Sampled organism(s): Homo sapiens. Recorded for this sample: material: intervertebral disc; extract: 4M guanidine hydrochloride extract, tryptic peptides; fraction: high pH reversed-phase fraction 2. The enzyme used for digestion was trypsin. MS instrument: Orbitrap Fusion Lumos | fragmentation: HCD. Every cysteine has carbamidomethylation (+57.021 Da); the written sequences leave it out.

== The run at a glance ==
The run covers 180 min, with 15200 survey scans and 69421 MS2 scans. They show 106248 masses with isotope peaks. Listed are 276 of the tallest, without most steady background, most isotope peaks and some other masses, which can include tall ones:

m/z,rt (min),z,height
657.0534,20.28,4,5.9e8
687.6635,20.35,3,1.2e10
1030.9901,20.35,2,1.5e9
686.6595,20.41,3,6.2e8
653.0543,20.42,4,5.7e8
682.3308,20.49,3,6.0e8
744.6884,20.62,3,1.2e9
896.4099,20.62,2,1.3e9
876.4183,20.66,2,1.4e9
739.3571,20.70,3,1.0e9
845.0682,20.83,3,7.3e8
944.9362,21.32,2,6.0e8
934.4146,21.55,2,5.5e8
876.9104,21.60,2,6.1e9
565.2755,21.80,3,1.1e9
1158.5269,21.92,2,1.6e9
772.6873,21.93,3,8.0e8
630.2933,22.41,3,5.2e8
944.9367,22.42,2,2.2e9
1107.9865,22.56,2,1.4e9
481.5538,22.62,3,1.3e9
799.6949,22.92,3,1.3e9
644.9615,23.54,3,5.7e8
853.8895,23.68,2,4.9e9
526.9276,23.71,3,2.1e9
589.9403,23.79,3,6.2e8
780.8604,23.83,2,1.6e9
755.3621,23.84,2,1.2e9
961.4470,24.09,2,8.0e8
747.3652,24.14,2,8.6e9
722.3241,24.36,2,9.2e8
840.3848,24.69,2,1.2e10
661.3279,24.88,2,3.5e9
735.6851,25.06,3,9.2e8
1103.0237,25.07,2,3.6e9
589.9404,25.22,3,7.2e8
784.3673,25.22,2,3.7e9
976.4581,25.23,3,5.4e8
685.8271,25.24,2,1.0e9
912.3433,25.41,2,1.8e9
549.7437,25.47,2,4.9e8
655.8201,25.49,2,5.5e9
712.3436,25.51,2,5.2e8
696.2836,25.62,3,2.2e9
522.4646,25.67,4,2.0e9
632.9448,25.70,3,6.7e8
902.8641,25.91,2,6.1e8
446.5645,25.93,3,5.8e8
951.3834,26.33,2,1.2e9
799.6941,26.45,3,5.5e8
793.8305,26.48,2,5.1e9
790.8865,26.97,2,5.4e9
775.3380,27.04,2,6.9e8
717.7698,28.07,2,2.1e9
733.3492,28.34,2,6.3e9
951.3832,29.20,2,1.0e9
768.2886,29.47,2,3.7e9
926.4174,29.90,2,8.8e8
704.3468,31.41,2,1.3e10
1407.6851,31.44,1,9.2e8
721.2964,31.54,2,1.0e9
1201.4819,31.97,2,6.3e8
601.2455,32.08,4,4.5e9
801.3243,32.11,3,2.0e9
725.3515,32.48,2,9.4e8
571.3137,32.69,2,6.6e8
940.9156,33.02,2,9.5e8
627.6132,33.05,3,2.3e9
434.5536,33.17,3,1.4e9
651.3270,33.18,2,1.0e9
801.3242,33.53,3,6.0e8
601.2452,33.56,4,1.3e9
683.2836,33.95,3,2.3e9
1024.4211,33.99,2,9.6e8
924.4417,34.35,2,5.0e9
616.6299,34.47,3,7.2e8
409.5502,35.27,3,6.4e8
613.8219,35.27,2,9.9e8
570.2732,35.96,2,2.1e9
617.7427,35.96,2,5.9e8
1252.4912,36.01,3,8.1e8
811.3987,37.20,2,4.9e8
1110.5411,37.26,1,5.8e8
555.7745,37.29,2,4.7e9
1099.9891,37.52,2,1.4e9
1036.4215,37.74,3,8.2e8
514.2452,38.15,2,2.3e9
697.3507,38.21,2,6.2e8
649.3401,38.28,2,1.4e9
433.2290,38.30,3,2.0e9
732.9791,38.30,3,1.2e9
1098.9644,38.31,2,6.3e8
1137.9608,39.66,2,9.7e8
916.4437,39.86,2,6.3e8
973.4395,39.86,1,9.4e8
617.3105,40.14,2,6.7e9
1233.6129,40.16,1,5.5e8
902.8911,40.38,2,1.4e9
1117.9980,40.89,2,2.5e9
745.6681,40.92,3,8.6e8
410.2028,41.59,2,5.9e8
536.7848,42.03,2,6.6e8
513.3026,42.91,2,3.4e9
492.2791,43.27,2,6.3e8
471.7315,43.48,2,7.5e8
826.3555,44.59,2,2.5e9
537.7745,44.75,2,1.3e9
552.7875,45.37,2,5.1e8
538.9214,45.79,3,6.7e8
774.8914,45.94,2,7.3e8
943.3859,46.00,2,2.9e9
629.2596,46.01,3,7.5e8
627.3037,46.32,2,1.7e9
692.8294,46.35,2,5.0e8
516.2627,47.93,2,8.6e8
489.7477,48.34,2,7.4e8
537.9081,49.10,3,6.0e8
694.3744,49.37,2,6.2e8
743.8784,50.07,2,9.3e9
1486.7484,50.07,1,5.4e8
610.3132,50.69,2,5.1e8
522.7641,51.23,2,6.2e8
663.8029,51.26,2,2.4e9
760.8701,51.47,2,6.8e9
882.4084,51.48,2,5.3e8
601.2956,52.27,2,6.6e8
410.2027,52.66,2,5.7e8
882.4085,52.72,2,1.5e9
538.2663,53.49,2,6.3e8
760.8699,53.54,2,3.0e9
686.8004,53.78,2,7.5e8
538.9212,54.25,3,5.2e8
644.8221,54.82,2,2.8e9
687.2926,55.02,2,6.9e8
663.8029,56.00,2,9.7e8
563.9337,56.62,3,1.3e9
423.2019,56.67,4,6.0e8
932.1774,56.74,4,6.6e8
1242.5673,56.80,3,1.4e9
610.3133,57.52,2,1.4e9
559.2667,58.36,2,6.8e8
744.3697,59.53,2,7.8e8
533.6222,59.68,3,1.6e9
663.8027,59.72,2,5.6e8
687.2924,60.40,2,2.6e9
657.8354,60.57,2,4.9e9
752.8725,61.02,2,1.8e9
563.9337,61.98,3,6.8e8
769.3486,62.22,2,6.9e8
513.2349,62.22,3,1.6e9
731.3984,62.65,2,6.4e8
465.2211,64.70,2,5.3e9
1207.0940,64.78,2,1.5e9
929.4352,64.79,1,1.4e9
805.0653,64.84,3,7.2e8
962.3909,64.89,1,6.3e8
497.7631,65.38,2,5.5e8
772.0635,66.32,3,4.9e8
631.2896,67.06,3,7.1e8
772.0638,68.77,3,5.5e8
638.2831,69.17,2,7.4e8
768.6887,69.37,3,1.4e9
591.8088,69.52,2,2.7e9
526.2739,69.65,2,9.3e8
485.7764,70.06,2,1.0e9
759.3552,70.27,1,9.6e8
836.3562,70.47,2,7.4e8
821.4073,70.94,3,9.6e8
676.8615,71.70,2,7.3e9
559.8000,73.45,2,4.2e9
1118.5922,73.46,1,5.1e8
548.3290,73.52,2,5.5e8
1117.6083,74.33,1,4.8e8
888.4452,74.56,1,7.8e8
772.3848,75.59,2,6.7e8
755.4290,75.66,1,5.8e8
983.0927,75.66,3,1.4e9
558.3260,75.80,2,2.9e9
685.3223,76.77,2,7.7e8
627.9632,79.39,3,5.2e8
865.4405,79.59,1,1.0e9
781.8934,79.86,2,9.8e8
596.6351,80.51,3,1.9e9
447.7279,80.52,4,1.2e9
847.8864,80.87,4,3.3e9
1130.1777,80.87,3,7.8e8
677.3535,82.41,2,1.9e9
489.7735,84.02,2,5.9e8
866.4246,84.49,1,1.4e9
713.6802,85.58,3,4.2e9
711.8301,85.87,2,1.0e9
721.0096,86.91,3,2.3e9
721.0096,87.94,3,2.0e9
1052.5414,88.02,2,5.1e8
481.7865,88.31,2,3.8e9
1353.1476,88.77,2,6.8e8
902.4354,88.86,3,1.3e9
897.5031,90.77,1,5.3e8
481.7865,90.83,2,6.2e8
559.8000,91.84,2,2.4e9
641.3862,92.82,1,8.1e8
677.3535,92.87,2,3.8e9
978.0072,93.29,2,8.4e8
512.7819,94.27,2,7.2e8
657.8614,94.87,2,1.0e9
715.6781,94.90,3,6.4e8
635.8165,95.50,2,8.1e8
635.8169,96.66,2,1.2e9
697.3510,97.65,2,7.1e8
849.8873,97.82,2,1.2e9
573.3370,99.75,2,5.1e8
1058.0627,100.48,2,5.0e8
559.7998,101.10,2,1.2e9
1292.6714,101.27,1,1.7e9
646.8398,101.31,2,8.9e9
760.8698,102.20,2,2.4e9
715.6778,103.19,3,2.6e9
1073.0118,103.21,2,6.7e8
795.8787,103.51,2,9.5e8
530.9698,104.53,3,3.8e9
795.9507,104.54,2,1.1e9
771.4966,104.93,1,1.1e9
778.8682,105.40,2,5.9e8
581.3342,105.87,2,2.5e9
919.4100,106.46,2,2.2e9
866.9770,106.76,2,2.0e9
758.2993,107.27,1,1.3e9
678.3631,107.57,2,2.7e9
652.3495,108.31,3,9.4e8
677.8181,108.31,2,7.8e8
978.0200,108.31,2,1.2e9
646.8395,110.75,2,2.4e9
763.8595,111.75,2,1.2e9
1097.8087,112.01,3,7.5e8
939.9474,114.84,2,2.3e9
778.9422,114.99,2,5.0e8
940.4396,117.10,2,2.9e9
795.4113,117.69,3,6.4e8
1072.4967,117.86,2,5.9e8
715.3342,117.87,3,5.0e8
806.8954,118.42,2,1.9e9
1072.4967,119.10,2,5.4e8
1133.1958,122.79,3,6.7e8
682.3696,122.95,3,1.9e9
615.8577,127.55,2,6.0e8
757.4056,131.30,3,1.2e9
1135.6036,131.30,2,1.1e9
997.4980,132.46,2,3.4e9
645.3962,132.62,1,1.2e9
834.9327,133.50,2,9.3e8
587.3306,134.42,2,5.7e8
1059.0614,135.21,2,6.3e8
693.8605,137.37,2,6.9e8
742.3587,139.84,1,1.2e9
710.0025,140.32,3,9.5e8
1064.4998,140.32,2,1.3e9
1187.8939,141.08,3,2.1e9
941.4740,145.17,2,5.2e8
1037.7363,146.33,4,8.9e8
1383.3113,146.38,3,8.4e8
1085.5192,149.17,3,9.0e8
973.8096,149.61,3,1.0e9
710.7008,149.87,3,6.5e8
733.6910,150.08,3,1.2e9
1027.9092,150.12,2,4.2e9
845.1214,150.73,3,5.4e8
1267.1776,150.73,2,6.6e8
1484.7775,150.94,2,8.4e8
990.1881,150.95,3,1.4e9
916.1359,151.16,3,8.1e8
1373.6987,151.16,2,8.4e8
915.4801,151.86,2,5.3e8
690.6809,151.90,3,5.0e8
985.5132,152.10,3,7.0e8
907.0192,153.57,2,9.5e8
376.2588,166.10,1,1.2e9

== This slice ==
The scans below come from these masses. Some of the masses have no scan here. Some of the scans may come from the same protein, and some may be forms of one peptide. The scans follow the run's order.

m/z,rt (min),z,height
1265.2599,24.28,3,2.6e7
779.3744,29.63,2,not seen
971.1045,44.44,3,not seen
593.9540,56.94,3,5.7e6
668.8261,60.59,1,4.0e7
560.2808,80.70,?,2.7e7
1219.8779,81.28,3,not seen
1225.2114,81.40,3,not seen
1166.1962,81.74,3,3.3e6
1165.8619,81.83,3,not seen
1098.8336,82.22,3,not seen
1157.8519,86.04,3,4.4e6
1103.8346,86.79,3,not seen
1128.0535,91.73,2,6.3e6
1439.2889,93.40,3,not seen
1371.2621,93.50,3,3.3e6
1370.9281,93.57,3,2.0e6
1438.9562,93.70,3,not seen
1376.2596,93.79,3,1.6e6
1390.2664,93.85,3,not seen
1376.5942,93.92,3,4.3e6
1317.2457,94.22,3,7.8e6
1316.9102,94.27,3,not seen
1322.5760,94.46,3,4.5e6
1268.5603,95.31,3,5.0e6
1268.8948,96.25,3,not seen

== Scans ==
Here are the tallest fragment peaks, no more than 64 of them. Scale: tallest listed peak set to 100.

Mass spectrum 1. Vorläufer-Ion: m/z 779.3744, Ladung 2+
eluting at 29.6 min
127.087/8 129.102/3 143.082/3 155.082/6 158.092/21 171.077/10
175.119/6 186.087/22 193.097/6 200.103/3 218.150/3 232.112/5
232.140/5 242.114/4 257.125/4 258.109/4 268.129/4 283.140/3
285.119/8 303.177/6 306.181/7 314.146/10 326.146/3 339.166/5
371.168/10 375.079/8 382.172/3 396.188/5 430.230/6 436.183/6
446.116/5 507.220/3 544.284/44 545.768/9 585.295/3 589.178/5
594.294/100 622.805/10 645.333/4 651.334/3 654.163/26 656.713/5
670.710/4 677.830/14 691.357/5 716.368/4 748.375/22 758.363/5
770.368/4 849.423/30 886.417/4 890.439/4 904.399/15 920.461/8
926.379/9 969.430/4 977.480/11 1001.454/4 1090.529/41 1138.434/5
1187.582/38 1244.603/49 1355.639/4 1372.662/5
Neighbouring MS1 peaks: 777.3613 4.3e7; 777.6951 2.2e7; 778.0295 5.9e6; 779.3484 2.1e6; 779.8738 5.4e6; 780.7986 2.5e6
First choice: (+43.01)-GTQGPPGATGFPGSAGR
Match probability: 65%
Competing matches: anything else - 35%
From: Collagen alpha-2(V) chain (COL5A2, P05997), if the peptide is right
Ions assigned:
  158.092 y1-NH3
  175.119 y1
  232.140 y2
  242.114 internal-PGS
  283.140 internal-QGP
  303.177 y3
  544.284 y6
  691.357 y7
  748.375 y8
  770.368 p-H2O(2+)
  849.423 y9
  920.461 y10
  977.480 y11

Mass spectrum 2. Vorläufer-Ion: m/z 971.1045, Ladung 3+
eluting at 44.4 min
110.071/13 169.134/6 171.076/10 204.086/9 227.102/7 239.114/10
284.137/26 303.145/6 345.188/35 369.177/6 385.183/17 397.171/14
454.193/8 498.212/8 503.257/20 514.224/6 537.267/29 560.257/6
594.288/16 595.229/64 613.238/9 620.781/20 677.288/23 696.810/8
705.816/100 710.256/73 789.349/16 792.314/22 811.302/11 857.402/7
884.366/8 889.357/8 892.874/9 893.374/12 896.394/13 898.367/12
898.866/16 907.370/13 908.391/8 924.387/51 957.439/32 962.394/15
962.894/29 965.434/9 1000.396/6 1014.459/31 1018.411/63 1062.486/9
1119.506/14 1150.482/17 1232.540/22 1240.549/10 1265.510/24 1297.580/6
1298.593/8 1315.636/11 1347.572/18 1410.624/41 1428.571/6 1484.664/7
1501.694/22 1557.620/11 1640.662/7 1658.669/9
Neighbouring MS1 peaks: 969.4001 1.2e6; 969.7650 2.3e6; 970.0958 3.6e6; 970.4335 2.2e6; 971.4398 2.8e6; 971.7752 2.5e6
First choice: GP(+15.99)P(+15.99)GPVGPP(+15.99)GSNGPVGEP(+15.99)GPEGPAGNDGTP(+15.99)GR
Match probability: 30%
Competing matches: GPP(+15.99)GP(+15.99)VGPP(+15.99)GSNGPVGEP(+15.99)GPEGPAGNDGTP(+15.99)GR - 5%; anything else - 65%
From: Collagen alpha-2(V) chain (COL5A2, P05997), if the peptide is right
Ions assigned under the best match:
  171.076 b2
  345.188 y3
  397.171 internal-EP(+15.99)GP
  454.193 internal-P(+15.99)GPEG
  503.257 y5
  537.267 b6
  594.288 b7
  620.781 y13(2+)
  696.810 y15-H2O(2+)
  705.816 y15(2+)
  789.349 y8
  957.439 y10
  965.434 p-NH3(3+)
  1014.459 y11
  1062.486 b12
  1119.506 b13
  1240.549 y13
  1297.580 y14
  1298.593 b15-NH3
  1315.636 b15
  1410.624 y15
  1484.664 b17-NH3
  1501.694 b17

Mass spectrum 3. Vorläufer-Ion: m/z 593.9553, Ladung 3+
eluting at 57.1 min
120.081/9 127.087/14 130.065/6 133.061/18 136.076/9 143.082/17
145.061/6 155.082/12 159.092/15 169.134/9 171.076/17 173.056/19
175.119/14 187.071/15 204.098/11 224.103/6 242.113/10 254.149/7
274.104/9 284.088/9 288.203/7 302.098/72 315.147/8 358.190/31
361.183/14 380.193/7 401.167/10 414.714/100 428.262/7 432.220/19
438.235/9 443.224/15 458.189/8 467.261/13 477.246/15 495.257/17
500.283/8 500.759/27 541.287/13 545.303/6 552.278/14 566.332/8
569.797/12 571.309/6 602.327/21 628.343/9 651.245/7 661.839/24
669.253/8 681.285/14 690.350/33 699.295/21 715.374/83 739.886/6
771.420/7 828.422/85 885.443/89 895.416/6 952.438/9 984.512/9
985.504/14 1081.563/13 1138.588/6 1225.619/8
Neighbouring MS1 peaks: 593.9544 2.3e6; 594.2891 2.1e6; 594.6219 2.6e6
First choice: DGEVGPSGPVGP(+15.99)P(+15.99)GLAGER
Match probability: 90%
From: Collagen alpha-2(V) chain (COL5A2, P05997)
Ions assigned:
  127.087 internal-GP-CO
  143.082 internal-GP(+15.99)-CO
  145.061 a2
  155.082 internal-GP
  171.076 internal-GP(+15.99)
  173.056 b2
  175.119 y1
  187.071 internal-GE
  224.103 internal-GPS-H2O
  242.113 internal-GPS
  254.149 internal-VGP
  274.104 a3
  284.088 b3-H2O
  302.098 b3
  358.190 y7(2+)
  361.183 y3
  401.167 b4
  414.714 y8(2+)
  432.220 y4
  438.235 internal-PSGPV
  443.224 y9(2+)
  458.189 b5
  495.257 internal-PSGPVG
  541.287 y11(2+)
  545.303 y5
  569.797 y12(2+)
  602.327 y6
  661.839 y14(2+)
  681.285 b8-H2O
  690.350 y15(2+)
  699.295 b8
  715.374 y7
  739.886 y16(2+)
  828.422 y8
  885.443 y9
  895.416 b10
  952.438 b11
  984.512 y10
  1081.563 y11
  1138.588 y12
  1225.619 y13

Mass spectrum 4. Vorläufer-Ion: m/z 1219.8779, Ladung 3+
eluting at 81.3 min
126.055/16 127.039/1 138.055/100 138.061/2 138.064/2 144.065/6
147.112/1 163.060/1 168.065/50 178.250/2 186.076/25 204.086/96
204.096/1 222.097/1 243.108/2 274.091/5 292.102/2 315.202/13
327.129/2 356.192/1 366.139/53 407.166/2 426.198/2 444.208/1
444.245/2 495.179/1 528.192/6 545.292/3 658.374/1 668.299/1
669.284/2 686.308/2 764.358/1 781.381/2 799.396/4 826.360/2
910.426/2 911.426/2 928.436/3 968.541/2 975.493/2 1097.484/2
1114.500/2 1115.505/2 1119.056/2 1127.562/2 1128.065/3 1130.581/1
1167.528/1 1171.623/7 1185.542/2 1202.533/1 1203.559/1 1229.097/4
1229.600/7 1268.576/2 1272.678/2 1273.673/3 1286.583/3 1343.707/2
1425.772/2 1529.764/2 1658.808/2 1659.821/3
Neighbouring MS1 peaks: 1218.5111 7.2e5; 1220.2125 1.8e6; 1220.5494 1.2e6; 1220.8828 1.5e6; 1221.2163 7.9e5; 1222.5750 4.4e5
First choice: ADGTVNQIEGEATPVNLTEPAK plus an N-glycan near 1403 Da; its composition is open
Match probability: 90%
From: Apolipoprotein D (APOD, P05090)
Ions assigned:
  138.055 oxonium HexNAc fragment
  144.065 oxonium HexNAc fragment
  147.112 y1
  168.065 oxonium HexNAc-2H2O
  186.076 oxonium HexNAc-H2O
  204.086 oxonium HexNAc
  243.108 internal-NQ
  315.202 y3
  327.129 b4-H2O
  356.192 internal-NQI
  366.139 oxonium HexHexNAc
  426.198 b5-H2O
  444.208 b5
  444.245 y4
  528.192 oxonium Hex2HexNAc
  545.292 y5
  658.374 y6
  668.299 b7-H2O
  669.284 b7-NH3
  686.308 b7
  781.381 b8-H2O
  799.396 b8
  910.426 b9-H2O
  911.426 b9-H2O M+1
  928.436 b9
  968.541 y9
  1114.500 b11
  1115.505 b11 M+1
  1127.562 Y0(2+)
  1128.065 Y0(2+) M+1
  1167.528 b12-H2O
  1185.542 b12
  1229.097 Y1(2+)
  1229.600 Y1(2+) M+1
  1268.576 b13-H2O
  1286.583 b13

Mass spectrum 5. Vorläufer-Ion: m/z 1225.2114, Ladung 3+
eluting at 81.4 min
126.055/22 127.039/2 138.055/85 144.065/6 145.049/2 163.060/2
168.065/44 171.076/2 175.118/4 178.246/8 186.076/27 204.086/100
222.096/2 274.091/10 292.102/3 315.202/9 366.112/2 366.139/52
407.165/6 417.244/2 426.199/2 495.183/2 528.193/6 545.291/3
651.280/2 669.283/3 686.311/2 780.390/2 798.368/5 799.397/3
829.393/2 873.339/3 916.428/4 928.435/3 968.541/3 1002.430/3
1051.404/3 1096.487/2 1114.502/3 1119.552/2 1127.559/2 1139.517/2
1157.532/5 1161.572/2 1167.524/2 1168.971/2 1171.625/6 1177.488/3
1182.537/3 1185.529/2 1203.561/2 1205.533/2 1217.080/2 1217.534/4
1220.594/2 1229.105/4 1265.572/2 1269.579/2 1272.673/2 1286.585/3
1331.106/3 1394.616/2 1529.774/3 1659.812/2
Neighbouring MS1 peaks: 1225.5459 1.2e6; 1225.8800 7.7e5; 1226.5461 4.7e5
First choice: ADGTVNQIEGEATPVNLTEPAK, glycosylated (about 1419 Da of glycan, composition uncertain)
Match probability: 90%
From: Apolipoprotein D (APOD, P05090)
Ions assigned:
  138.055 oxonium HexNAc fragment
  144.065 oxonium HexNAc fragment
  168.065 oxonium HexNAc-2H2O
  186.076 oxonium HexNAc-H2O
  204.086 oxonium HexNAc
  315.202 y3
  366.139 oxonium HexHexNAc
  426.199 b5-H2O
  528.193 oxonium Hex2HexNAc
  545.291 y5
  669.283 b7-NH3
  686.311 b7
  799.397 b8
  928.435 b9
  968.541 y9
  1096.487 b11-H2O
  1114.502 b11
  1127.559 Y0(2+)
  1167.524 b12-H2O
  1185.529 b12
  1229.105 Y1(2+)
  1286.585 b13

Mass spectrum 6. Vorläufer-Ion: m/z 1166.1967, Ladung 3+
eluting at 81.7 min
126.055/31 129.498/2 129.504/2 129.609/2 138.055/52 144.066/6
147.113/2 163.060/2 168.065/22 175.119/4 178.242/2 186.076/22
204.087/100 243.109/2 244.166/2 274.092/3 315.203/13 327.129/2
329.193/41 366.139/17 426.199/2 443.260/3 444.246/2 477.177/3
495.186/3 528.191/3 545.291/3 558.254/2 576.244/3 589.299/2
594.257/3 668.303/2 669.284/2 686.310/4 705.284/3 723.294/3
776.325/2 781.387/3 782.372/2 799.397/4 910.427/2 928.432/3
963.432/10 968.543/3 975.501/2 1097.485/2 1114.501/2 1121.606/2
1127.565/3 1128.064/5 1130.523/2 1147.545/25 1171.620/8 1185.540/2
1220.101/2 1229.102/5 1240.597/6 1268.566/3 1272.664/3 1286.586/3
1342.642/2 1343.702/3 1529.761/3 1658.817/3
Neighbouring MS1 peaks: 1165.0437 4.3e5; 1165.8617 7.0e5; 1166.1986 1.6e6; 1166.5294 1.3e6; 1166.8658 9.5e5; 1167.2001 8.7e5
First choice: ADGTVNQIEGEATPVNLTEPAK with an N-glycan of about 1241 Da, composition not settled, taking the precursor as the M+1 isotope peak
Match probability: 90%
From: Apolipoprotein D (APOD, P05090)
Ions assigned:
  138.055 oxonium HexNAc fragment
  144.066 oxonium HexNAc fragment
  147.113 y1
  168.065 oxonium HexNAc-2H2O
  186.076 oxonium HexNAc-H2O
  204.087 oxonium HexNAc
  243.109 internal-NQ
  315.203 y3
  327.129 b4-H2O
  366.139 oxonium HexHexNAc
  426.199 b5-H2O
  444.246 y4
  528.191 oxonium Hex2HexNAc
  545.291 y5
  558.254 b6
  668.303 b7-H2O
  669.284 b7-NH3
  686.310 b7
  781.387 b8-H2O
  782.372 b8-NH3
  799.397 b8
  910.427 b9-H2O
  928.432 b9
  968.543 y9
  1097.485 b11-NH3
  1114.501 b11
  1127.565 Y0(2+)
  1128.064 Y0(2+) M+1
  1185.540 b12
  1229.102 Y1(2+)
  1268.566 b13-H2O
  1286.586 b13

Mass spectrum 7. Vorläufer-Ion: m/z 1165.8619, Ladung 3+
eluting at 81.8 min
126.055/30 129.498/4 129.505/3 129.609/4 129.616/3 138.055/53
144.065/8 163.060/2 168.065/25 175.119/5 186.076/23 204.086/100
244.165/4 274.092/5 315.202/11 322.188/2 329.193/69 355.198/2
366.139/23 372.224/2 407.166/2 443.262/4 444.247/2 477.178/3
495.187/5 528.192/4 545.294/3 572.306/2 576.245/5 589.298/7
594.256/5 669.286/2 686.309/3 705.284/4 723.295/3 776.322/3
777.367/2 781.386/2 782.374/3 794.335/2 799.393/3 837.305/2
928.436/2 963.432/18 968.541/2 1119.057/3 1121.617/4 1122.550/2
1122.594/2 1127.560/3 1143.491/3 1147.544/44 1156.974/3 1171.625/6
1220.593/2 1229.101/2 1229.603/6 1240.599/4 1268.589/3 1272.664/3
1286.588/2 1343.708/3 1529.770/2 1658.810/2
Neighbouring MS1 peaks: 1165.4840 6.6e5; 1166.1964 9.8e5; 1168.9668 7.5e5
First choice: ADGTVNQIEGEATPVNLTEPAK carrying about 1241 Da of N-glycan of unsettled composition
Match probability: 90%
From: Apolipoprotein D (APOD, P05090)
Ions assigned:
  138.055 oxonium HexNAc fragment
  144.065 oxonium HexNAc fragment
  168.065 oxonium HexNAc-2H2O
  186.076 oxonium HexNAc-H2O
  204.086 oxonium HexNAc
  315.202 y3
  366.139 oxonium HexHexNAc
  444.247 y4
  528.192 oxonium Hex2HexNAc
  545.294 y5
  669.286 b7-NH3
  686.309 b7
  781.386 b8-H2O
  782.374 b8-NH3
  799.393 b8
  928.436 b9
  968.541 y9
  1127.560 Y0(2+)
  1229.101 Y1(2+)
  1229.603 Y1(2+) M+1
  1268.589 b13-H2O
  1286.588 b13

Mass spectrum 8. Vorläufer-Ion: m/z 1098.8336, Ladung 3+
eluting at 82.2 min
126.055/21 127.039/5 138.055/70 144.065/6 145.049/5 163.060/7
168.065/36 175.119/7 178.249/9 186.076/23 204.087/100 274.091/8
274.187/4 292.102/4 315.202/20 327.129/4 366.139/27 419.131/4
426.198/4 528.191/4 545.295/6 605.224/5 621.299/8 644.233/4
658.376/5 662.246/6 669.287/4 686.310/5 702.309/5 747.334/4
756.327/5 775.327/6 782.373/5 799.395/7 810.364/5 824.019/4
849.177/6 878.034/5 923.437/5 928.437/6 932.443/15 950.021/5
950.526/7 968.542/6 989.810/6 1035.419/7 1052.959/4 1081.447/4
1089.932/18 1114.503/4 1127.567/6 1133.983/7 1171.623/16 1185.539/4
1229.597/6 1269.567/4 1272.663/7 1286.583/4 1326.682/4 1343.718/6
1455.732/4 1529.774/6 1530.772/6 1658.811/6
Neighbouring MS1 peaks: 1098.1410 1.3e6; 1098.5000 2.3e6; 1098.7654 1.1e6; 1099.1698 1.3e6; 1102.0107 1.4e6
First choice: none found

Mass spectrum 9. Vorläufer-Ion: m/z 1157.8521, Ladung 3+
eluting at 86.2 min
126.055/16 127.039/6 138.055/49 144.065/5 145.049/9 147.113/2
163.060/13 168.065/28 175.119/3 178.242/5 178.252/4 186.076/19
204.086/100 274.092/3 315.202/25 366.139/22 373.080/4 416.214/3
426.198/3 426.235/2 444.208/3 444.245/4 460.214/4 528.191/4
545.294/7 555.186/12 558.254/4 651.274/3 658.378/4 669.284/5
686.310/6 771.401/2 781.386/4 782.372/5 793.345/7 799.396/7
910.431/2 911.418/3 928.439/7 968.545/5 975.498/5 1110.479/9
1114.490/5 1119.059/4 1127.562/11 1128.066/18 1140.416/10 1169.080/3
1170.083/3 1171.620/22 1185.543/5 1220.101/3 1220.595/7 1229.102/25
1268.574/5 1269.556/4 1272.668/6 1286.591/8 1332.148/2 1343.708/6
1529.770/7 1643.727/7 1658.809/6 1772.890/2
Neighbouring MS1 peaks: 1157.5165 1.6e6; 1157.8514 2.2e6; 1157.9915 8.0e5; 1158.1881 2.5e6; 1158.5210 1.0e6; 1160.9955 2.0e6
First choice: ADGTVNQIEGEATPVNLTEPAK carrying about 1216 Da of N-glycan of unsettled composition, taking the precursor as the M+1 isotope peak
Match probability: 90%
From: Apolipoprotein D (APOD, P05090)
Ions assigned:
  138.055 oxonium HexNAc fragment
  144.065 oxonium HexNAc fragment
  147.113 y1
  168.065 oxonium HexNAc-2H2O
  186.076 oxonium HexNAc-H2O
  204.086 oxonium HexNAc
  315.202 y3
  366.139 oxonium HexHexNAc
  416.214 a5
  426.198 b5-H2O
  426.235 y4-H2O
  444.208 b5
  444.245 y4
  528.191 oxonium Hex2HexNAc
  545.294 y5
  558.254 b6
  658.378 y6
  669.284 b7-NH3
  686.310 b7
  771.401 a8
  781.386 b8-H2O
  782.372 b8-NH3
  799.396 b8
  910.431 b9-H2O
  911.418 b9-NH3
  928.439 b9
  968.545 y9
  1114.490 b11
  1127.562 Y0(2+)
  1128.066 Y0(2+) M+1
  1185.543 b12
  1229.102 Y1(2+)
  1268.574 b13-H2O
  1269.556 b13-NH3
  1286.591 b13

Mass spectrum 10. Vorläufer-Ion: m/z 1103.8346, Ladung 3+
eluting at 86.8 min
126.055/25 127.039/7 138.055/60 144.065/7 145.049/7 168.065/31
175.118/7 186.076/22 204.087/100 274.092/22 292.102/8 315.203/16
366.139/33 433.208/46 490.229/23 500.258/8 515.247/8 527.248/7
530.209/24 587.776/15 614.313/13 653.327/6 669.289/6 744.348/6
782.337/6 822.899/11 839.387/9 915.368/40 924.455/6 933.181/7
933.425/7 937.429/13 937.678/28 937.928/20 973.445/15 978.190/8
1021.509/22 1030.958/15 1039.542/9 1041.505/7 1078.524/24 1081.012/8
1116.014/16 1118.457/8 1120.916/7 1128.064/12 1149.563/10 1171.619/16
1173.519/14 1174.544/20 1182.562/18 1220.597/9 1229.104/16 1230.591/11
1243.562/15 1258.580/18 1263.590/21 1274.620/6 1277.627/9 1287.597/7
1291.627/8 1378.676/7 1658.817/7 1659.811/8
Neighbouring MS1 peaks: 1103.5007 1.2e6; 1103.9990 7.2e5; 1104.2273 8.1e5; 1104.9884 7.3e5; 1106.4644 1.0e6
First choice: unidentified

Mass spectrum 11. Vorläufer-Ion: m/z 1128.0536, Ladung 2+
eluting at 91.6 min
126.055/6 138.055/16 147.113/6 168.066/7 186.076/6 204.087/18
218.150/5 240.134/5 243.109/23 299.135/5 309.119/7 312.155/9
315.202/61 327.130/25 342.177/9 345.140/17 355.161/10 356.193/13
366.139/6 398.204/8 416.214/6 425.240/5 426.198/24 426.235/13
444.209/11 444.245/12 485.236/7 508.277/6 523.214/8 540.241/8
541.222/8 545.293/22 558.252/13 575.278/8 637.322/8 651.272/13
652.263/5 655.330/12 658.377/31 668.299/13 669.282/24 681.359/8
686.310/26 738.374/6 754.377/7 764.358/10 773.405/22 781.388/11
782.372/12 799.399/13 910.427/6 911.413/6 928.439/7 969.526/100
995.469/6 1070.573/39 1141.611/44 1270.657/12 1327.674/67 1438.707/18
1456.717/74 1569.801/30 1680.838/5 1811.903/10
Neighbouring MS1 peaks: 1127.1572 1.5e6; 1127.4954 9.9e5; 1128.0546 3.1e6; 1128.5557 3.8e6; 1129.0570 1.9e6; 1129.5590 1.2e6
First choice: ADGTVNQIEGEATPVN(+0.98)LTEPAK
Match probability: 99%
From: Apolipoprotein D (APOD, P05090)
Ions assigned:
  147.113 y1
  218.150 y2
  243.109 internal-NQ
  312.155 internal-PVN(+0.98)
  315.202 y3
  327.130 b4-H2O
  342.177 internal-VNQ
  345.140 b4
  356.193 internal-NQI
  416.214 a5
  425.240 internal-PVN(+0.98)L
  426.198 b5-H2O
  426.235 y4-H2O
  444.209 b5
  444.245 y4
  485.236 internal-NQIE
  540.241 b6-H2O
  541.222 b6-NH3
  545.293 y5
  558.252 b6
  655.330 y13-H2O(2+)
  658.377 y6
  668.299 b7-H2O
  669.282 b7-NH3
  686.310 b7
  773.405 y7
  781.388 b8-H2O
  782.372 b8-NH3
  799.399 b8
  910.427 b9-H2O
  911.413 b9-NH3
  928.439 b9
  969.526 y9
  1070.573 y10
  1141.611 y11
  1270.657 y12
  1327.674 y13
  1438.707 y14-H2O
  1456.717 y14
  1569.801 y15
  1680.838 y16-NH3
  1811.903 y17

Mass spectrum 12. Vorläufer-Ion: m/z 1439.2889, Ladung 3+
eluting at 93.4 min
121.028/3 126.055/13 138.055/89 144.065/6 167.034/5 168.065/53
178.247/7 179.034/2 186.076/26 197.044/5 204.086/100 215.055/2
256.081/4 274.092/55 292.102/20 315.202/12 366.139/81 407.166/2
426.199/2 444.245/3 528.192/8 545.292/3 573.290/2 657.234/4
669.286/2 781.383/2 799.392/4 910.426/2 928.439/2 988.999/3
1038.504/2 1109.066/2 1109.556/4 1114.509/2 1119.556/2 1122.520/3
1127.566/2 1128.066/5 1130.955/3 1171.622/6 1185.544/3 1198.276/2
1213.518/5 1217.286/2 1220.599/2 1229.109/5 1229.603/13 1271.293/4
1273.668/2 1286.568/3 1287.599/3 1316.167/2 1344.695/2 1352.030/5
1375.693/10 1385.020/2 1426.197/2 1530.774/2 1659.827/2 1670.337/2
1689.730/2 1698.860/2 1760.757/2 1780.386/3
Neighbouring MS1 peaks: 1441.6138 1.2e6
First choice: ADGTVNQIEGEATPVNLTEPAK with an N-glycan of about 2061 Da, composition not settled, taking the precursor as the M+1 isotope peak
Match probability: 90%
From: Apolipoprotein D (APOD, P05090)
Ions assigned:
  138.055 oxonium HexNAc fragment
  144.065 oxonium HexNAc fragment
  168.065 oxonium HexNAc-2H2O
  186.076 oxonium HexNAc-H2O
  204.086 oxonium HexNAc
  315.202 y3
  366.139 oxonium HexHexNAc
  426.199 b5-H2O
  444.245 y4
  528.192 oxonium Hex2HexNAc
  545.292 y5
  669.286 b7-NH3
  781.383 b8-H2O
  799.392 b8
  910.426 b9-H2O
  928.439 b9
  1114.509 b11
  1127.566 Y0(2+)
  1128.066 Y0(2+) M+1
  1185.544 b12
  1229.109 Y1(2+)
  1229.603 Y1(2+) M+1
  1286.568 b13

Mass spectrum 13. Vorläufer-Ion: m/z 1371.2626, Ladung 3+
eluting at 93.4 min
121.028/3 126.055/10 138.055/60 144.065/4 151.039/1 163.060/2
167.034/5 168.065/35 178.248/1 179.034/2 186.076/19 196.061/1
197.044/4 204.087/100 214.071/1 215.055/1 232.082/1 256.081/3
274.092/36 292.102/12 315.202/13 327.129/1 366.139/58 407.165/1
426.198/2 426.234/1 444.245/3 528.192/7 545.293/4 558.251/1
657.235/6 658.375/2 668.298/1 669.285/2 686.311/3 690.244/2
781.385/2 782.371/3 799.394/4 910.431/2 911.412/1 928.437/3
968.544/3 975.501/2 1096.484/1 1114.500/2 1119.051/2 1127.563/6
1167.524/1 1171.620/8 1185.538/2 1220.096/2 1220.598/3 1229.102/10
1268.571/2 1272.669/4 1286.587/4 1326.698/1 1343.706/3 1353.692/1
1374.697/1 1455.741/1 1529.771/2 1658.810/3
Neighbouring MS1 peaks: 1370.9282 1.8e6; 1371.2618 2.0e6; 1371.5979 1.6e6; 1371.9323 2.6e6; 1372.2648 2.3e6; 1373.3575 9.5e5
First choice: ADGTVNQIEGEATPVNLTEPAK plus an N-glycan near 1858 Da; its composition is open
Match probability: 90%
From: Apolipoprotein D (APOD, P05090)
Ions assigned:
  138.055 oxonium HexNAc fragment
  144.065 oxonium HexNAc fragment
  168.065 oxonium HexNAc-2H2O
  186.076 oxonium HexNAc-H2O
  204.087 oxonium HexNAc
  315.202 y3
  327.129 b4-H2O
  366.139 oxonium HexHexNAc
  426.198 b5-H2O
  426.234 y4-H2O
  444.245 y4
  528.192 oxonium Hex2HexNAc
  545.293 y5
  558.251 b6
  658.375 y6
  668.298 b7-H2O
  669.285 b7-NH3
  686.311 b7
  781.385 b8-H2O
  782.371 b8-NH3
  799.394 b8
  910.431 b9-H2O
  911.412 b9-NH3
  928.437 b9
  968.544 y9
  1096.484 b11-H2O
  1114.500 b11
  1127.563 Y0(2+)
  1167.524 b12-H2O
  1185.538 b12
  1229.102 Y1(2+)
  1268.571 b13-H2O
  1286.587 b13
  1326.698 y13
  1455.741 y14

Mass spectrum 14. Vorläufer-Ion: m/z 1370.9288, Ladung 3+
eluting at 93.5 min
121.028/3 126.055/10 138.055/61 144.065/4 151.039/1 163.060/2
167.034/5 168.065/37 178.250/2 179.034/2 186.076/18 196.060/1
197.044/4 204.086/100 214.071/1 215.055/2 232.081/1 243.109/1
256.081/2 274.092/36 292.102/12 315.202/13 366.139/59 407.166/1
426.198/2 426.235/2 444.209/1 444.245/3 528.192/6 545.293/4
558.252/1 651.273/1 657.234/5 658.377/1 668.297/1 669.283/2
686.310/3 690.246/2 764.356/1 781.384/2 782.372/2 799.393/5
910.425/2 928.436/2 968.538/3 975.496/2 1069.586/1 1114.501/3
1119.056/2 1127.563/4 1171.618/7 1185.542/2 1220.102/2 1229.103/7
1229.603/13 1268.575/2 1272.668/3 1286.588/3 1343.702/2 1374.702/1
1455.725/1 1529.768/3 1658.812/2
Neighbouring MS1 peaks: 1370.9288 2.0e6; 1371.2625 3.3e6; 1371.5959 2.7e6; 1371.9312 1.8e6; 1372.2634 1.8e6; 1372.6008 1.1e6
First choice: ADGTVNQIEGEATPVNLTEPAK plus an N-glycan near 1857 Da; its composition is open
Match probability: 90%
From: Apolipoprotein D (APOD, P05090)
Ions assigned:
  138.055 oxonium HexNAc fragment
  144.065 oxonium HexNAc fragment
  168.065 oxonium HexNAc-2H2O
  186.076 oxonium HexNAc-H2O
  204.086 oxonium HexNAc
  243.109 internal-NQ
  274.092 oxonium NeuAc-H2O
  292.102 oxonium NeuAc
  315.202 y3
  366.139 oxonium HexHexNAc
  426.198 b5-H2O
  426.235 y4-H2O
  444.209 b5
  444.245 y4
  528.192 oxonium Hex2HexNAc
  545.293 y5
  558.252 b6
  657.234 oxonium HexHexNAcNeuAc
  658.377 y6
  668.297 b7-H2O
  669.283 b7-NH3
  686.310 b7
  781.384 b8-H2O
  782.372 b8-NH3
  799.393 b8
  910.425 b9-H2O
  928.436 b9
  968.538 y9
  1069.586 y10
  1114.501 b11
  1127.563 Y0(2+)
  1185.542 b12
  1229.103 Y1(2+)
  1229.603 Y1(2+) M+1
  1268.575 b13-H2O
  1286.588 b13
  1455.725 y14

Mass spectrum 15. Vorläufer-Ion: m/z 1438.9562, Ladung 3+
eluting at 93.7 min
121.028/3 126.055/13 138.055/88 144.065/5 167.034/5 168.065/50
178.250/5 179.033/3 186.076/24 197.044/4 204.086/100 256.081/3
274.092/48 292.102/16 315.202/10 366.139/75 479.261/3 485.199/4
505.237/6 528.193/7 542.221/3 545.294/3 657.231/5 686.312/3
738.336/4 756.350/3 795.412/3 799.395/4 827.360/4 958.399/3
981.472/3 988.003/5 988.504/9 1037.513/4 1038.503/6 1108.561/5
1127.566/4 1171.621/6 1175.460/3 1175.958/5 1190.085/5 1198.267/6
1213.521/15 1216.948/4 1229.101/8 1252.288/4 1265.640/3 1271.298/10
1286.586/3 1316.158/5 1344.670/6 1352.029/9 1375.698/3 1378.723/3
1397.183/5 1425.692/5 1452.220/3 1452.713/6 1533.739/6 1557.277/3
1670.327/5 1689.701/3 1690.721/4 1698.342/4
First choice: ADGTVNQIEGEATPVNLTEPAK with an N-glycan of about 2061 Da, composition not settled
Match probability: 90%
From: Apolipoprotein D (APOD, P05090)
Ions assigned:
  138.055 oxonium HexNAc fragment
  144.065 oxonium HexNAc fragment
  168.065 oxonium HexNAc-2H2O
  186.076 oxonium HexNAc-H2O
  204.086 oxonium HexNAc
  315.202 y3
  366.139 oxonium HexHexNAc
  528.193 oxonium Hex2HexNAc
  545.294 y5
  686.312 b7
  799.395 b8
  1127.566 Y0(2+)
  1229.101 Y1(2+)
  1286.586 b13

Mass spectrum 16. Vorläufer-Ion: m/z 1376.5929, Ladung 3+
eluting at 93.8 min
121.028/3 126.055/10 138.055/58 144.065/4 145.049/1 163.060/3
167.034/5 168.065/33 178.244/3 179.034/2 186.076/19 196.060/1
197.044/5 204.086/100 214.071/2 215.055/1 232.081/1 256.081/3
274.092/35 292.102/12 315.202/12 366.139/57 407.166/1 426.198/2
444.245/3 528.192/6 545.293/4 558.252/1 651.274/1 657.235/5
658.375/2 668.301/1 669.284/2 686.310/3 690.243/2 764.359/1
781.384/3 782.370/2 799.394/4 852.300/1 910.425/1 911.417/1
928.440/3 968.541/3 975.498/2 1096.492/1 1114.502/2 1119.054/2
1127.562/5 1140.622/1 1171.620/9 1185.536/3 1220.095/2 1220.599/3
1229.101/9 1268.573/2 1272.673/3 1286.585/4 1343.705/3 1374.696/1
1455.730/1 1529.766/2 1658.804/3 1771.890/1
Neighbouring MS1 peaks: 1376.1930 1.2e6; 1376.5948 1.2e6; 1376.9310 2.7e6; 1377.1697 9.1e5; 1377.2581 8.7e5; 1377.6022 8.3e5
First choice: ADGTVNQIEGEATPVN(+1872.65)LTEPAK isolated at M+1
Match probability: 90%
From: Apolipoprotein D (APOD, P05090)
Ions assigned:
  138.055 oxonium HexNAc fragment
  144.065 oxonium HexNAc fragment
  168.065 oxonium HexNAc-2H2O
  186.076 oxonium HexNAc-H2O
  204.086 oxonium HexNAc
  274.092 oxonium NeuAc-H2O
  292.102 oxonium NeuAc
  315.202 y3
  366.139 oxonium HexHexNAc
  426.198 b5-H2O
  444.245 y4
  528.192 oxonium Hex2HexNAc
  545.293 y5
  558.252 b6
  657.235 oxonium HexHexNAcNeuAc
  658.375 y6
  668.301 b7-H2O
  669.284 b7-NH3
  686.310 b7
  781.384 b8-H2O
  782.370 b8-NH3
  799.394 b8
  910.425 b9-H2O
  911.417 b9-NH3
  928.440 b9
  968.541 y9
  1096.492 b11-H2O
  1114.502 b11
  1127.562 Y0(2+)
  1140.622 y11
  1185.536 b12
  1229.101 Y1(2+)
  1268.573 b13-H2O
  1286.585 b13
  1455.730 y14

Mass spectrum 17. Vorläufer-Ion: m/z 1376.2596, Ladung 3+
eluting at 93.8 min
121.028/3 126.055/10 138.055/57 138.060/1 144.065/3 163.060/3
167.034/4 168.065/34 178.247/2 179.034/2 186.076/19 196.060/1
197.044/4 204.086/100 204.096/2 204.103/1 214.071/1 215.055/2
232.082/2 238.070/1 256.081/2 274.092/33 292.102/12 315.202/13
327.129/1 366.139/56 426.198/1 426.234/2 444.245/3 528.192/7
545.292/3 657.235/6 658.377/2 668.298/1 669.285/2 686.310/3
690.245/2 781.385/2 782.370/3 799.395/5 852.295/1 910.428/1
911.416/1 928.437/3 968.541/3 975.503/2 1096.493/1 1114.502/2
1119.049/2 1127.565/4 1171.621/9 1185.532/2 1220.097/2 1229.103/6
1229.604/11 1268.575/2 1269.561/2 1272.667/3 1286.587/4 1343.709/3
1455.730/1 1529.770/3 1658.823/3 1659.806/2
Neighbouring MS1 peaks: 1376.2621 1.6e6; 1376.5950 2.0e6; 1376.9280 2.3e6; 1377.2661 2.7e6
First choice: ADGTVNQIEGEATPVN(+1872.65)LTEPAK
Match probability: 90%
From: Apolipoprotein D (APOD, P05090)
Ions assigned:
  138.055 oxonium HexNAc fragment
  144.065 oxonium HexNAc fragment
  168.065 oxonium HexNAc-2H2O
  186.076 oxonium HexNAc-H2O
  204.086 oxonium HexNAc
  274.092 oxonium NeuAc-H2O
  292.102 oxonium NeuAc
  315.202 y3
  327.129 b4-H2O
  366.139 oxonium HexHexNAc
  426.198 b5-H2O
  426.234 y4-H2O
  444.245 y4
  528.192 oxonium Hex2HexNAc
  545.292 y5
  657.235 oxonium HexHexNAcNeuAc
  658.377 y6
  668.298 b7-H2O
  669.285 b7-NH3
  686.310 b7
  781.385 b8-H2O
  782.370 b8-NH3
  799.395 b8
  910.428 b9-H2O
  911.416 b9-NH3
  928.437 b9
  968.541 y9
  1096.493 b11-H2O
  1114.502 b11
  1127.565 Y0(2+)
  1185.532 b12
  1229.103 Y1(2+)
  1229.604 Y1(2+) M+1
  1268.575 b13-H2O
  1269.561 b13-NH3
  1286.587 b13
  1455.730 y14

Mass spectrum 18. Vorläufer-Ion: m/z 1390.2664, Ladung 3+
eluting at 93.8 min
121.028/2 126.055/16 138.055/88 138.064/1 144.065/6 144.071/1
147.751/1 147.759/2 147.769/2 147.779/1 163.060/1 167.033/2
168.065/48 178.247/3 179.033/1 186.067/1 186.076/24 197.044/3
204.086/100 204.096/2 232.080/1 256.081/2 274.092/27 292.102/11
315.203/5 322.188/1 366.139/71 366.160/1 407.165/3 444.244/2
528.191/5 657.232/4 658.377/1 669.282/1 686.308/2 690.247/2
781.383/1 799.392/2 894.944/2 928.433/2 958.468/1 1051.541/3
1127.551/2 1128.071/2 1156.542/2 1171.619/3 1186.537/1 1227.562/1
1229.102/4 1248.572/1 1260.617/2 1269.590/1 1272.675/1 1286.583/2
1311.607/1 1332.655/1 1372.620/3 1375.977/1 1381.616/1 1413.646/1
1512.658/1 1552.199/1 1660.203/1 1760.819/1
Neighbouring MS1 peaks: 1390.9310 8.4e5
First choice: ADGTVNQIEGEATPVN(+1913.68)LTEPAK isolated at M+1
Match probability: 90%
From: Apolipoprotein D (APOD, P05090)
Ions assigned:
  138.055 oxonium HexNAc fragment
  144.065 oxonium HexNAc fragment
  168.065 oxonium HexNAc-2H2O
  186.076 oxonium HexNAc-H2O
  204.086 oxonium HexNAc
  274.092 oxonium NeuAc-H2O
  292.102 oxonium NeuAc
  315.203 y3
  366.139 oxonium HexHexNAc
  444.244 y4
  528.191 oxonium Hex2HexNAc
  657.232 oxonium HexHexNAcNeuAc
  658.377 y6
  669.282 b7-NH3
  686.308 b7
  781.383 b8-H2O
  799.392 b8
  928.433 b9
  1127.551 Y0(2+)
  1229.102 Y1(2+)
  1286.583 b13

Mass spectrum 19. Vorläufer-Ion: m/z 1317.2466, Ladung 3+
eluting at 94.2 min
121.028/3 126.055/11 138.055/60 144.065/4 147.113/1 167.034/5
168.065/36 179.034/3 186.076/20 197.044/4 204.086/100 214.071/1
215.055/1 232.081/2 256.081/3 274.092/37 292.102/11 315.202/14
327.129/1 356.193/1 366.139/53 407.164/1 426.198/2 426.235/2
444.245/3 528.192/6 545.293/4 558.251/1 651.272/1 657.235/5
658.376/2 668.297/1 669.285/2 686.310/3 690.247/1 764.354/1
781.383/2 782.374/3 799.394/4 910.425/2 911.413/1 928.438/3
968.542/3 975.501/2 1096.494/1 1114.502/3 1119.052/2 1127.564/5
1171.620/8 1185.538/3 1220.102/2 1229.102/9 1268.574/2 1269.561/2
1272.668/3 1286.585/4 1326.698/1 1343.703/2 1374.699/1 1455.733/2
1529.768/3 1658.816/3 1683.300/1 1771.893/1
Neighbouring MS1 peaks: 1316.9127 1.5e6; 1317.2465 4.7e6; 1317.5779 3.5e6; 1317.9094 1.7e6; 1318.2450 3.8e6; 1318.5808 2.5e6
First choice: ADGTVNQIEGEATPVNLTEPAK, glycosylated (about 1696 Da of glycan, composition uncertain)
Match probability: 90%
From: Apolipoprotein D (APOD, P05090)
Ions assigned:
  138.055 oxonium HexNAc fragment
  144.065 oxonium HexNAc fragment
  147.113 y1
  168.065 oxonium HexNAc-2H2O
  186.076 oxonium HexNAc-H2O
  204.086 oxonium HexNAc
  315.202 y3
  327.129 b4-H2O
  356.193 internal-NQI
  366.139 oxonium HexHexNAc
  426.198 b5-H2O
  426.235 y4-H2O
  444.245 y4
  528.192 oxonium Hex2HexNAc
  545.293 y5
  558.251 b6
  658.376 y6
  668.297 b7-H2O
  669.285 b7-NH3
  686.310 b7
  781.383 b8-H2O
  782.374 b8-NH3
  799.394 b8
  910.425 b9-H2O
  911.413 b9-NH3
  928.438 b9
  968.542 y9
  1096.494 b11-H2O
  1114.502 b11
  1127.564 Y0(2+)
  1185.538 b12
  1229.102 Y1(2+)
  1268.574 b13-H2O
  1269.561 b13-NH3
  1286.585 b13
  1326.698 y13
  1455.733 y14

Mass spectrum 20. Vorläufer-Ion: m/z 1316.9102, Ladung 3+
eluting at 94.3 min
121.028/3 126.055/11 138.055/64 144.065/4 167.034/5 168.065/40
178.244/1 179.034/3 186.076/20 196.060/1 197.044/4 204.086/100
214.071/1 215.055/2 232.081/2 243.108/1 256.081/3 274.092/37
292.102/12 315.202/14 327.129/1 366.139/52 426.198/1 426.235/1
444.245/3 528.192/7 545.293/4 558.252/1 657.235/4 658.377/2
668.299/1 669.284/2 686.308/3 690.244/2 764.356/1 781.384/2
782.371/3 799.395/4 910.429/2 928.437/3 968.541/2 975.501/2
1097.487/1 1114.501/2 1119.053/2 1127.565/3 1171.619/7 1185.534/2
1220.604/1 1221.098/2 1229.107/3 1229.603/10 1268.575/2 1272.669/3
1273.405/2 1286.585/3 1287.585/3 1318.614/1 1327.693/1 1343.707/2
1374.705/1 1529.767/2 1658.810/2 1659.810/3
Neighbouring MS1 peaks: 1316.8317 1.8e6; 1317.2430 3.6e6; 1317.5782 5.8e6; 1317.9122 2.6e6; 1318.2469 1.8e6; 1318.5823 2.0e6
First choice: ADGTVNQIEGEATPVNLTEPAK plus an N-glycan near 1695 Da; its composition is open
Match probability: 90%
From: Apolipoprotein D (APOD, P05090)
Ions assigned:
  138.055 oxonium HexNAc fragment
  144.065 oxonium HexNAc fragment
  168.065 oxonium HexNAc-2H2O
  186.076 oxonium HexNAc-H2O
  204.086 oxonium HexNAc
  243.108 internal-NQ
  274.092 oxonium NeuAc-H2O
  292.102 oxonium NeuAc
  315.202 y3
  327.129 b4-H2O
  366.139 oxonium HexHexNAc
  426.198 b5-H2O
  426.235 y4-H2O
  444.245 y4
  528.192 oxonium Hex2HexNAc
  545.293 y5
  558.252 b6
  657.235 oxonium HexHexNAcNeuAc
  658.377 y6
  668.299 b7-H2O
  669.284 b7-NH3
  686.308 b7
  781.384 b8-H2O
  782.371 b8-NH3
  799.395 b8
  910.429 b9-H2O
  928.437 b9
  968.541 y9
  1114.501 b11
  1127.565 Y0(2+)
  1185.534 b12
  1229.107 Y1(2+)
  1268.575 b13-H2O
  1286.585 b13
  1287.585 b13 M+1

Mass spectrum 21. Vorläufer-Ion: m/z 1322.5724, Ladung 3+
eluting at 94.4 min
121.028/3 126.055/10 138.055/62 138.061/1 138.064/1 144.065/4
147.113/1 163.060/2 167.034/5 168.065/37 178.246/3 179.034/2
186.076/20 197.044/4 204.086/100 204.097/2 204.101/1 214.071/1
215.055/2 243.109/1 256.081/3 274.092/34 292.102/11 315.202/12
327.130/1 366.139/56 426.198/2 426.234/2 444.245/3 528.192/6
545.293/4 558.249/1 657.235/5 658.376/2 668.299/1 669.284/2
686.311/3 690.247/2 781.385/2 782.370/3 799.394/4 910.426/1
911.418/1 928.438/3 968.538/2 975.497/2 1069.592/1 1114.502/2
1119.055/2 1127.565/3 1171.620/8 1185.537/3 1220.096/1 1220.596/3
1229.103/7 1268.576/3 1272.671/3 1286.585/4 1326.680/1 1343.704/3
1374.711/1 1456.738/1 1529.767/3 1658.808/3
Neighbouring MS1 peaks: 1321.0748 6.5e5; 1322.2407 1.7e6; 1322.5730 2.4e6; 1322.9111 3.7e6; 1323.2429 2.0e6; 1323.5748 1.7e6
First choice: ADGTVNQIEGEATPVN(+1710.60)LTEPAK isolated at M+1
Match probability: 90%
From: Apolipoprotein D (APOD, P05090)
Ions assigned:
  138.055 oxonium HexNAc fragment
  144.065 oxonium HexNAc fragment
  147.113 y1
  168.065 oxonium HexNAc-2H2O
  186.076 oxonium HexNAc-H2O
  204.086 oxonium HexNAc
  243.109 internal-NQ
  274.092 oxonium NeuAc-H2O
  292.102 oxonium NeuAc
  315.202 y3
  327.130 b4-H2O
  366.139 oxonium HexHexNAc
  426.198 b5-H2O
  426.234 y4-H2O
  444.245 y4
  528.192 oxonium Hex2HexNAc
  545.293 y5
  558.249 b6
  657.235 oxonium HexHexNAcNeuAc
  658.376 y6
  668.299 b7-H2O
  669.284 b7-NH3
  686.311 b7
  781.385 b8-H2O
  782.370 b8-NH3
  799.394 b8
  910.426 b9-H2O
  911.418 b9-NH3
  928.438 b9
  968.538 y9
  1069.592 y10
  1114.502 b11
  1127.565 Y0(2+)
  1185.537 b12
  1229.103 Y1(2+)
  1268.576 b13-H2O
  1286.585 b13
  1326.680 y13

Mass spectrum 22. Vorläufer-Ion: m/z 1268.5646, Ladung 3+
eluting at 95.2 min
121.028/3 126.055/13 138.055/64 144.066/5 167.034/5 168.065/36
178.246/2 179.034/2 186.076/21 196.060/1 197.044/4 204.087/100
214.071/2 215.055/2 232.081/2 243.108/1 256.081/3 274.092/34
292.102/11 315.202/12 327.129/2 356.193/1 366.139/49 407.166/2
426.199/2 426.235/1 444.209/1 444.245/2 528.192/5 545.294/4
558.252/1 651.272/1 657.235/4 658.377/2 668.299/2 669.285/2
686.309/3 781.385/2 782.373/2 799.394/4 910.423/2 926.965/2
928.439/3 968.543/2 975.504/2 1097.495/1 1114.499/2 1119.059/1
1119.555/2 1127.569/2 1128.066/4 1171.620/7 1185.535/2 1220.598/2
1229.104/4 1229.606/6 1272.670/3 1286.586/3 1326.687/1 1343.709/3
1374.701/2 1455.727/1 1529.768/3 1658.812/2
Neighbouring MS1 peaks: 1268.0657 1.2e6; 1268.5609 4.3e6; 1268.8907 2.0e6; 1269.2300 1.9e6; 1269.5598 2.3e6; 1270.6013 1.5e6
First choice: ADGTVNQIEGEATPVN(+1548.54)LTEPAK isolated at M+1
Match probability: 90%
From: Apolipoprotein D (APOD, P05090)
Ions assigned:
  138.055 oxonium HexNAc fragment
  144.066 oxonium HexNAc fragment
  168.065 oxonium HexNAc-2H2O
  186.076 oxonium HexNAc-H2O
  204.087 oxonium HexNAc
  243.108 internal-NQ
  274.092 oxonium NeuAc-H2O
  292.102 oxonium NeuAc
  315.202 y3
  327.129 b4-H2O
  356.193 internal-NQI
  366.139 oxonium HexHexNAc
  426.199 b5-H2O
  426.235 y4-H2O
  444.209 b5
  444.245 y4
  528.192 oxonium Hex2HexNAc
  545.294 y5
  558.252 b6
  657.235 oxonium HexHexNAcNeuAc
  658.377 y6
  668.299 b7-H2O
  669.285 b7-NH3
  686.309 b7
  781.385 b8-H2O
  782.373 b8-NH3
  799.394 b8
  910.423 b9-H2O
  928.439 b9
  968.543 y9
  1114.499 b11
  1127.569 Y0(2+)
  1128.066 Y0(2+) M+1
  1185.535 b12
  1229.104 Y1(2+)
  1229.606 Y1(2+) M+1
  1286.586 b13
  1326.687 y13
  1455.727 y14

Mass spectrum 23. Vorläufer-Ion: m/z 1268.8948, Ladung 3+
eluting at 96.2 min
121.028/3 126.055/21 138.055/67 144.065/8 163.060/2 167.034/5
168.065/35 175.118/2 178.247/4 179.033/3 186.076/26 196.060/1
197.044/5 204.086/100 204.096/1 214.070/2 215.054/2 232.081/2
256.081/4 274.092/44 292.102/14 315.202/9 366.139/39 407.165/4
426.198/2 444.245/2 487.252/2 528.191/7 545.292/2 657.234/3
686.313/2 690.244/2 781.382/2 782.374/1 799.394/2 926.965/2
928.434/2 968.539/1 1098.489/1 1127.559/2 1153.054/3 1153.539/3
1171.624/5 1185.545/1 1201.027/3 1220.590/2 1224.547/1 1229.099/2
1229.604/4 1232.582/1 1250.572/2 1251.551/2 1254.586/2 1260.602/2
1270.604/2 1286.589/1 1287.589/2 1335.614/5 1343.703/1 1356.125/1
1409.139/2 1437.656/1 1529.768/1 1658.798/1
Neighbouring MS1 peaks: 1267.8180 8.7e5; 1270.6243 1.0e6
First choice: ADGTVNQIEGEATPVN(+1548.54)LTEPAK isolated at M+2
Match probability: 90%
From: Apolipoprotein D (APOD, P05090)
Ions assigned:
  138.055 oxonium HexNAc fragment
  144.065 oxonium HexNAc fragment
  168.065 oxonium HexNAc-2H2O
  186.076 oxonium HexNAc-H2O
  204.086 oxonium HexNAc
  274.092 oxonium NeuAc-H2O
  292.102 oxonium NeuAc
  315.202 y3
  366.139 oxonium HexHexNAc
  426.198 b5-H2O
  444.245 y4
  528.191 oxonium Hex2HexNAc
  545.292 y5
  657.234 oxonium HexHexNAcNeuAc
  686.313 b7
  781.382 b8-H2O
  782.374 b8-NH3
  799.394 b8
  928.434 b9
  968.539 y9
  1127.559 Y0(2+)
  1185.545 b12
  1229.099 Y1(2+)
  1229.604 Y1(2+) M+1
  1286.589 b13
  1287.589 b13 M+1

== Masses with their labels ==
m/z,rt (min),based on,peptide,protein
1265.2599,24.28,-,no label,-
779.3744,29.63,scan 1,(+43.01)-GTQGPPGATGFPGSAGR (uncertain),"COL5A2, if the peptide is right"
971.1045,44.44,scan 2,GP(+15.99)P(+15.99)GPVGPP(+15.99)GSNGPVGEP(+15.99)GPEGPAGNDGTP(+15.99)GR (only a guess),"COL5A2, if the peptide is right"
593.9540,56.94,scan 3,DGEVGPSGPVGP(+15.99)P(+15.99)GLAGER,COL5A2
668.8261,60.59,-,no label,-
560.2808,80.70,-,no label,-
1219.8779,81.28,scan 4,ADGTVNQIEGEATPVNLTEPAK carrying about 1403 Da of N-glycan of unsettled composition,APOD
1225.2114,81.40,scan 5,ADGTVNQIEGEATPVNLTEPAK carrying about 1419 Da of N-glycan of unsettled composition,APOD
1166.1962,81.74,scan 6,"ADGTVNQIEGEATPVNLTEPAK plus an N-glycan near 1241 Da; its composition is open, taking the precursor as the M+1 isotope peak",APOD
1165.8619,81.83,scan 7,"ADGTVNQIEGEATPVNLTEPAK, glycosylated (about 1241 Da of glycan, composition uncertain)",APOD
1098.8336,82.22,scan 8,no label,-
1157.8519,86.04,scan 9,"ADGTVNQIEGEATPVNLTEPAK carrying about 1216 Da of N-glycan of unsettled composition, taking the precursor as the M+1 isotope peak",APOD
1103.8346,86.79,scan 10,no label,-
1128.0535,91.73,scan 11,ADGTVNQIEGEATPVN(+0.98)LTEPAK,APOD
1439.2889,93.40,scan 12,"ADGTVNQIEGEATPVNLTEPAK, glycosylated (about 2061 Da of glycan, composition uncertain), taking the precursor as the M+1 isotope peak",APOD
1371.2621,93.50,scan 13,ADGTVNQIEGEATPVNLTEPAK plus an N-glycan near 1858 Da; its composition is open,APOD
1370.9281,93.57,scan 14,"ADGTVNQIEGEATPVNLTEPAK, glycosylated (about 1857 Da of glycan, composition uncertain)",APOD
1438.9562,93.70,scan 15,ADGTVNQIEGEATPVNLTEPAK plus an N-glycan near 2061 Da; its composition is open,APOD
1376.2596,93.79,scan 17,ADGTVNQIEGEATPVN(+1872.65)LTEPAK,APOD
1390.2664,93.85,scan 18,ADGTVNQIEGEATPVN(+1913.68)LTEPAK isolated at M+1,APOD
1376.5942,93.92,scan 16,ADGTVNQIEGEATPVN(+1872.65)LTEPAK isolated at M+1,APOD
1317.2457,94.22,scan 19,"ADGTVNQIEGEATPVNLTEPAK, glycosylated (about 1696 Da of glycan, composition uncertain)",APOD
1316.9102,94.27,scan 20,"ADGTVNQIEGEATPVNLTEPAK, glycosylated (about 1695 Da of glycan, composition uncertain)",APOD
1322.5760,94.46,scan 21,ADGTVNQIEGEATPVN(+1710.60)LTEPAK isolated at M+1,APOD
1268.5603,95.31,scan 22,ADGTVNQIEGEATPVN(+1548.54)LTEPAK isolated at M+1,APOD
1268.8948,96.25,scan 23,ADGTVNQIEGEATPVN(+1548.54)LTEPAK isolated at M+2,APOD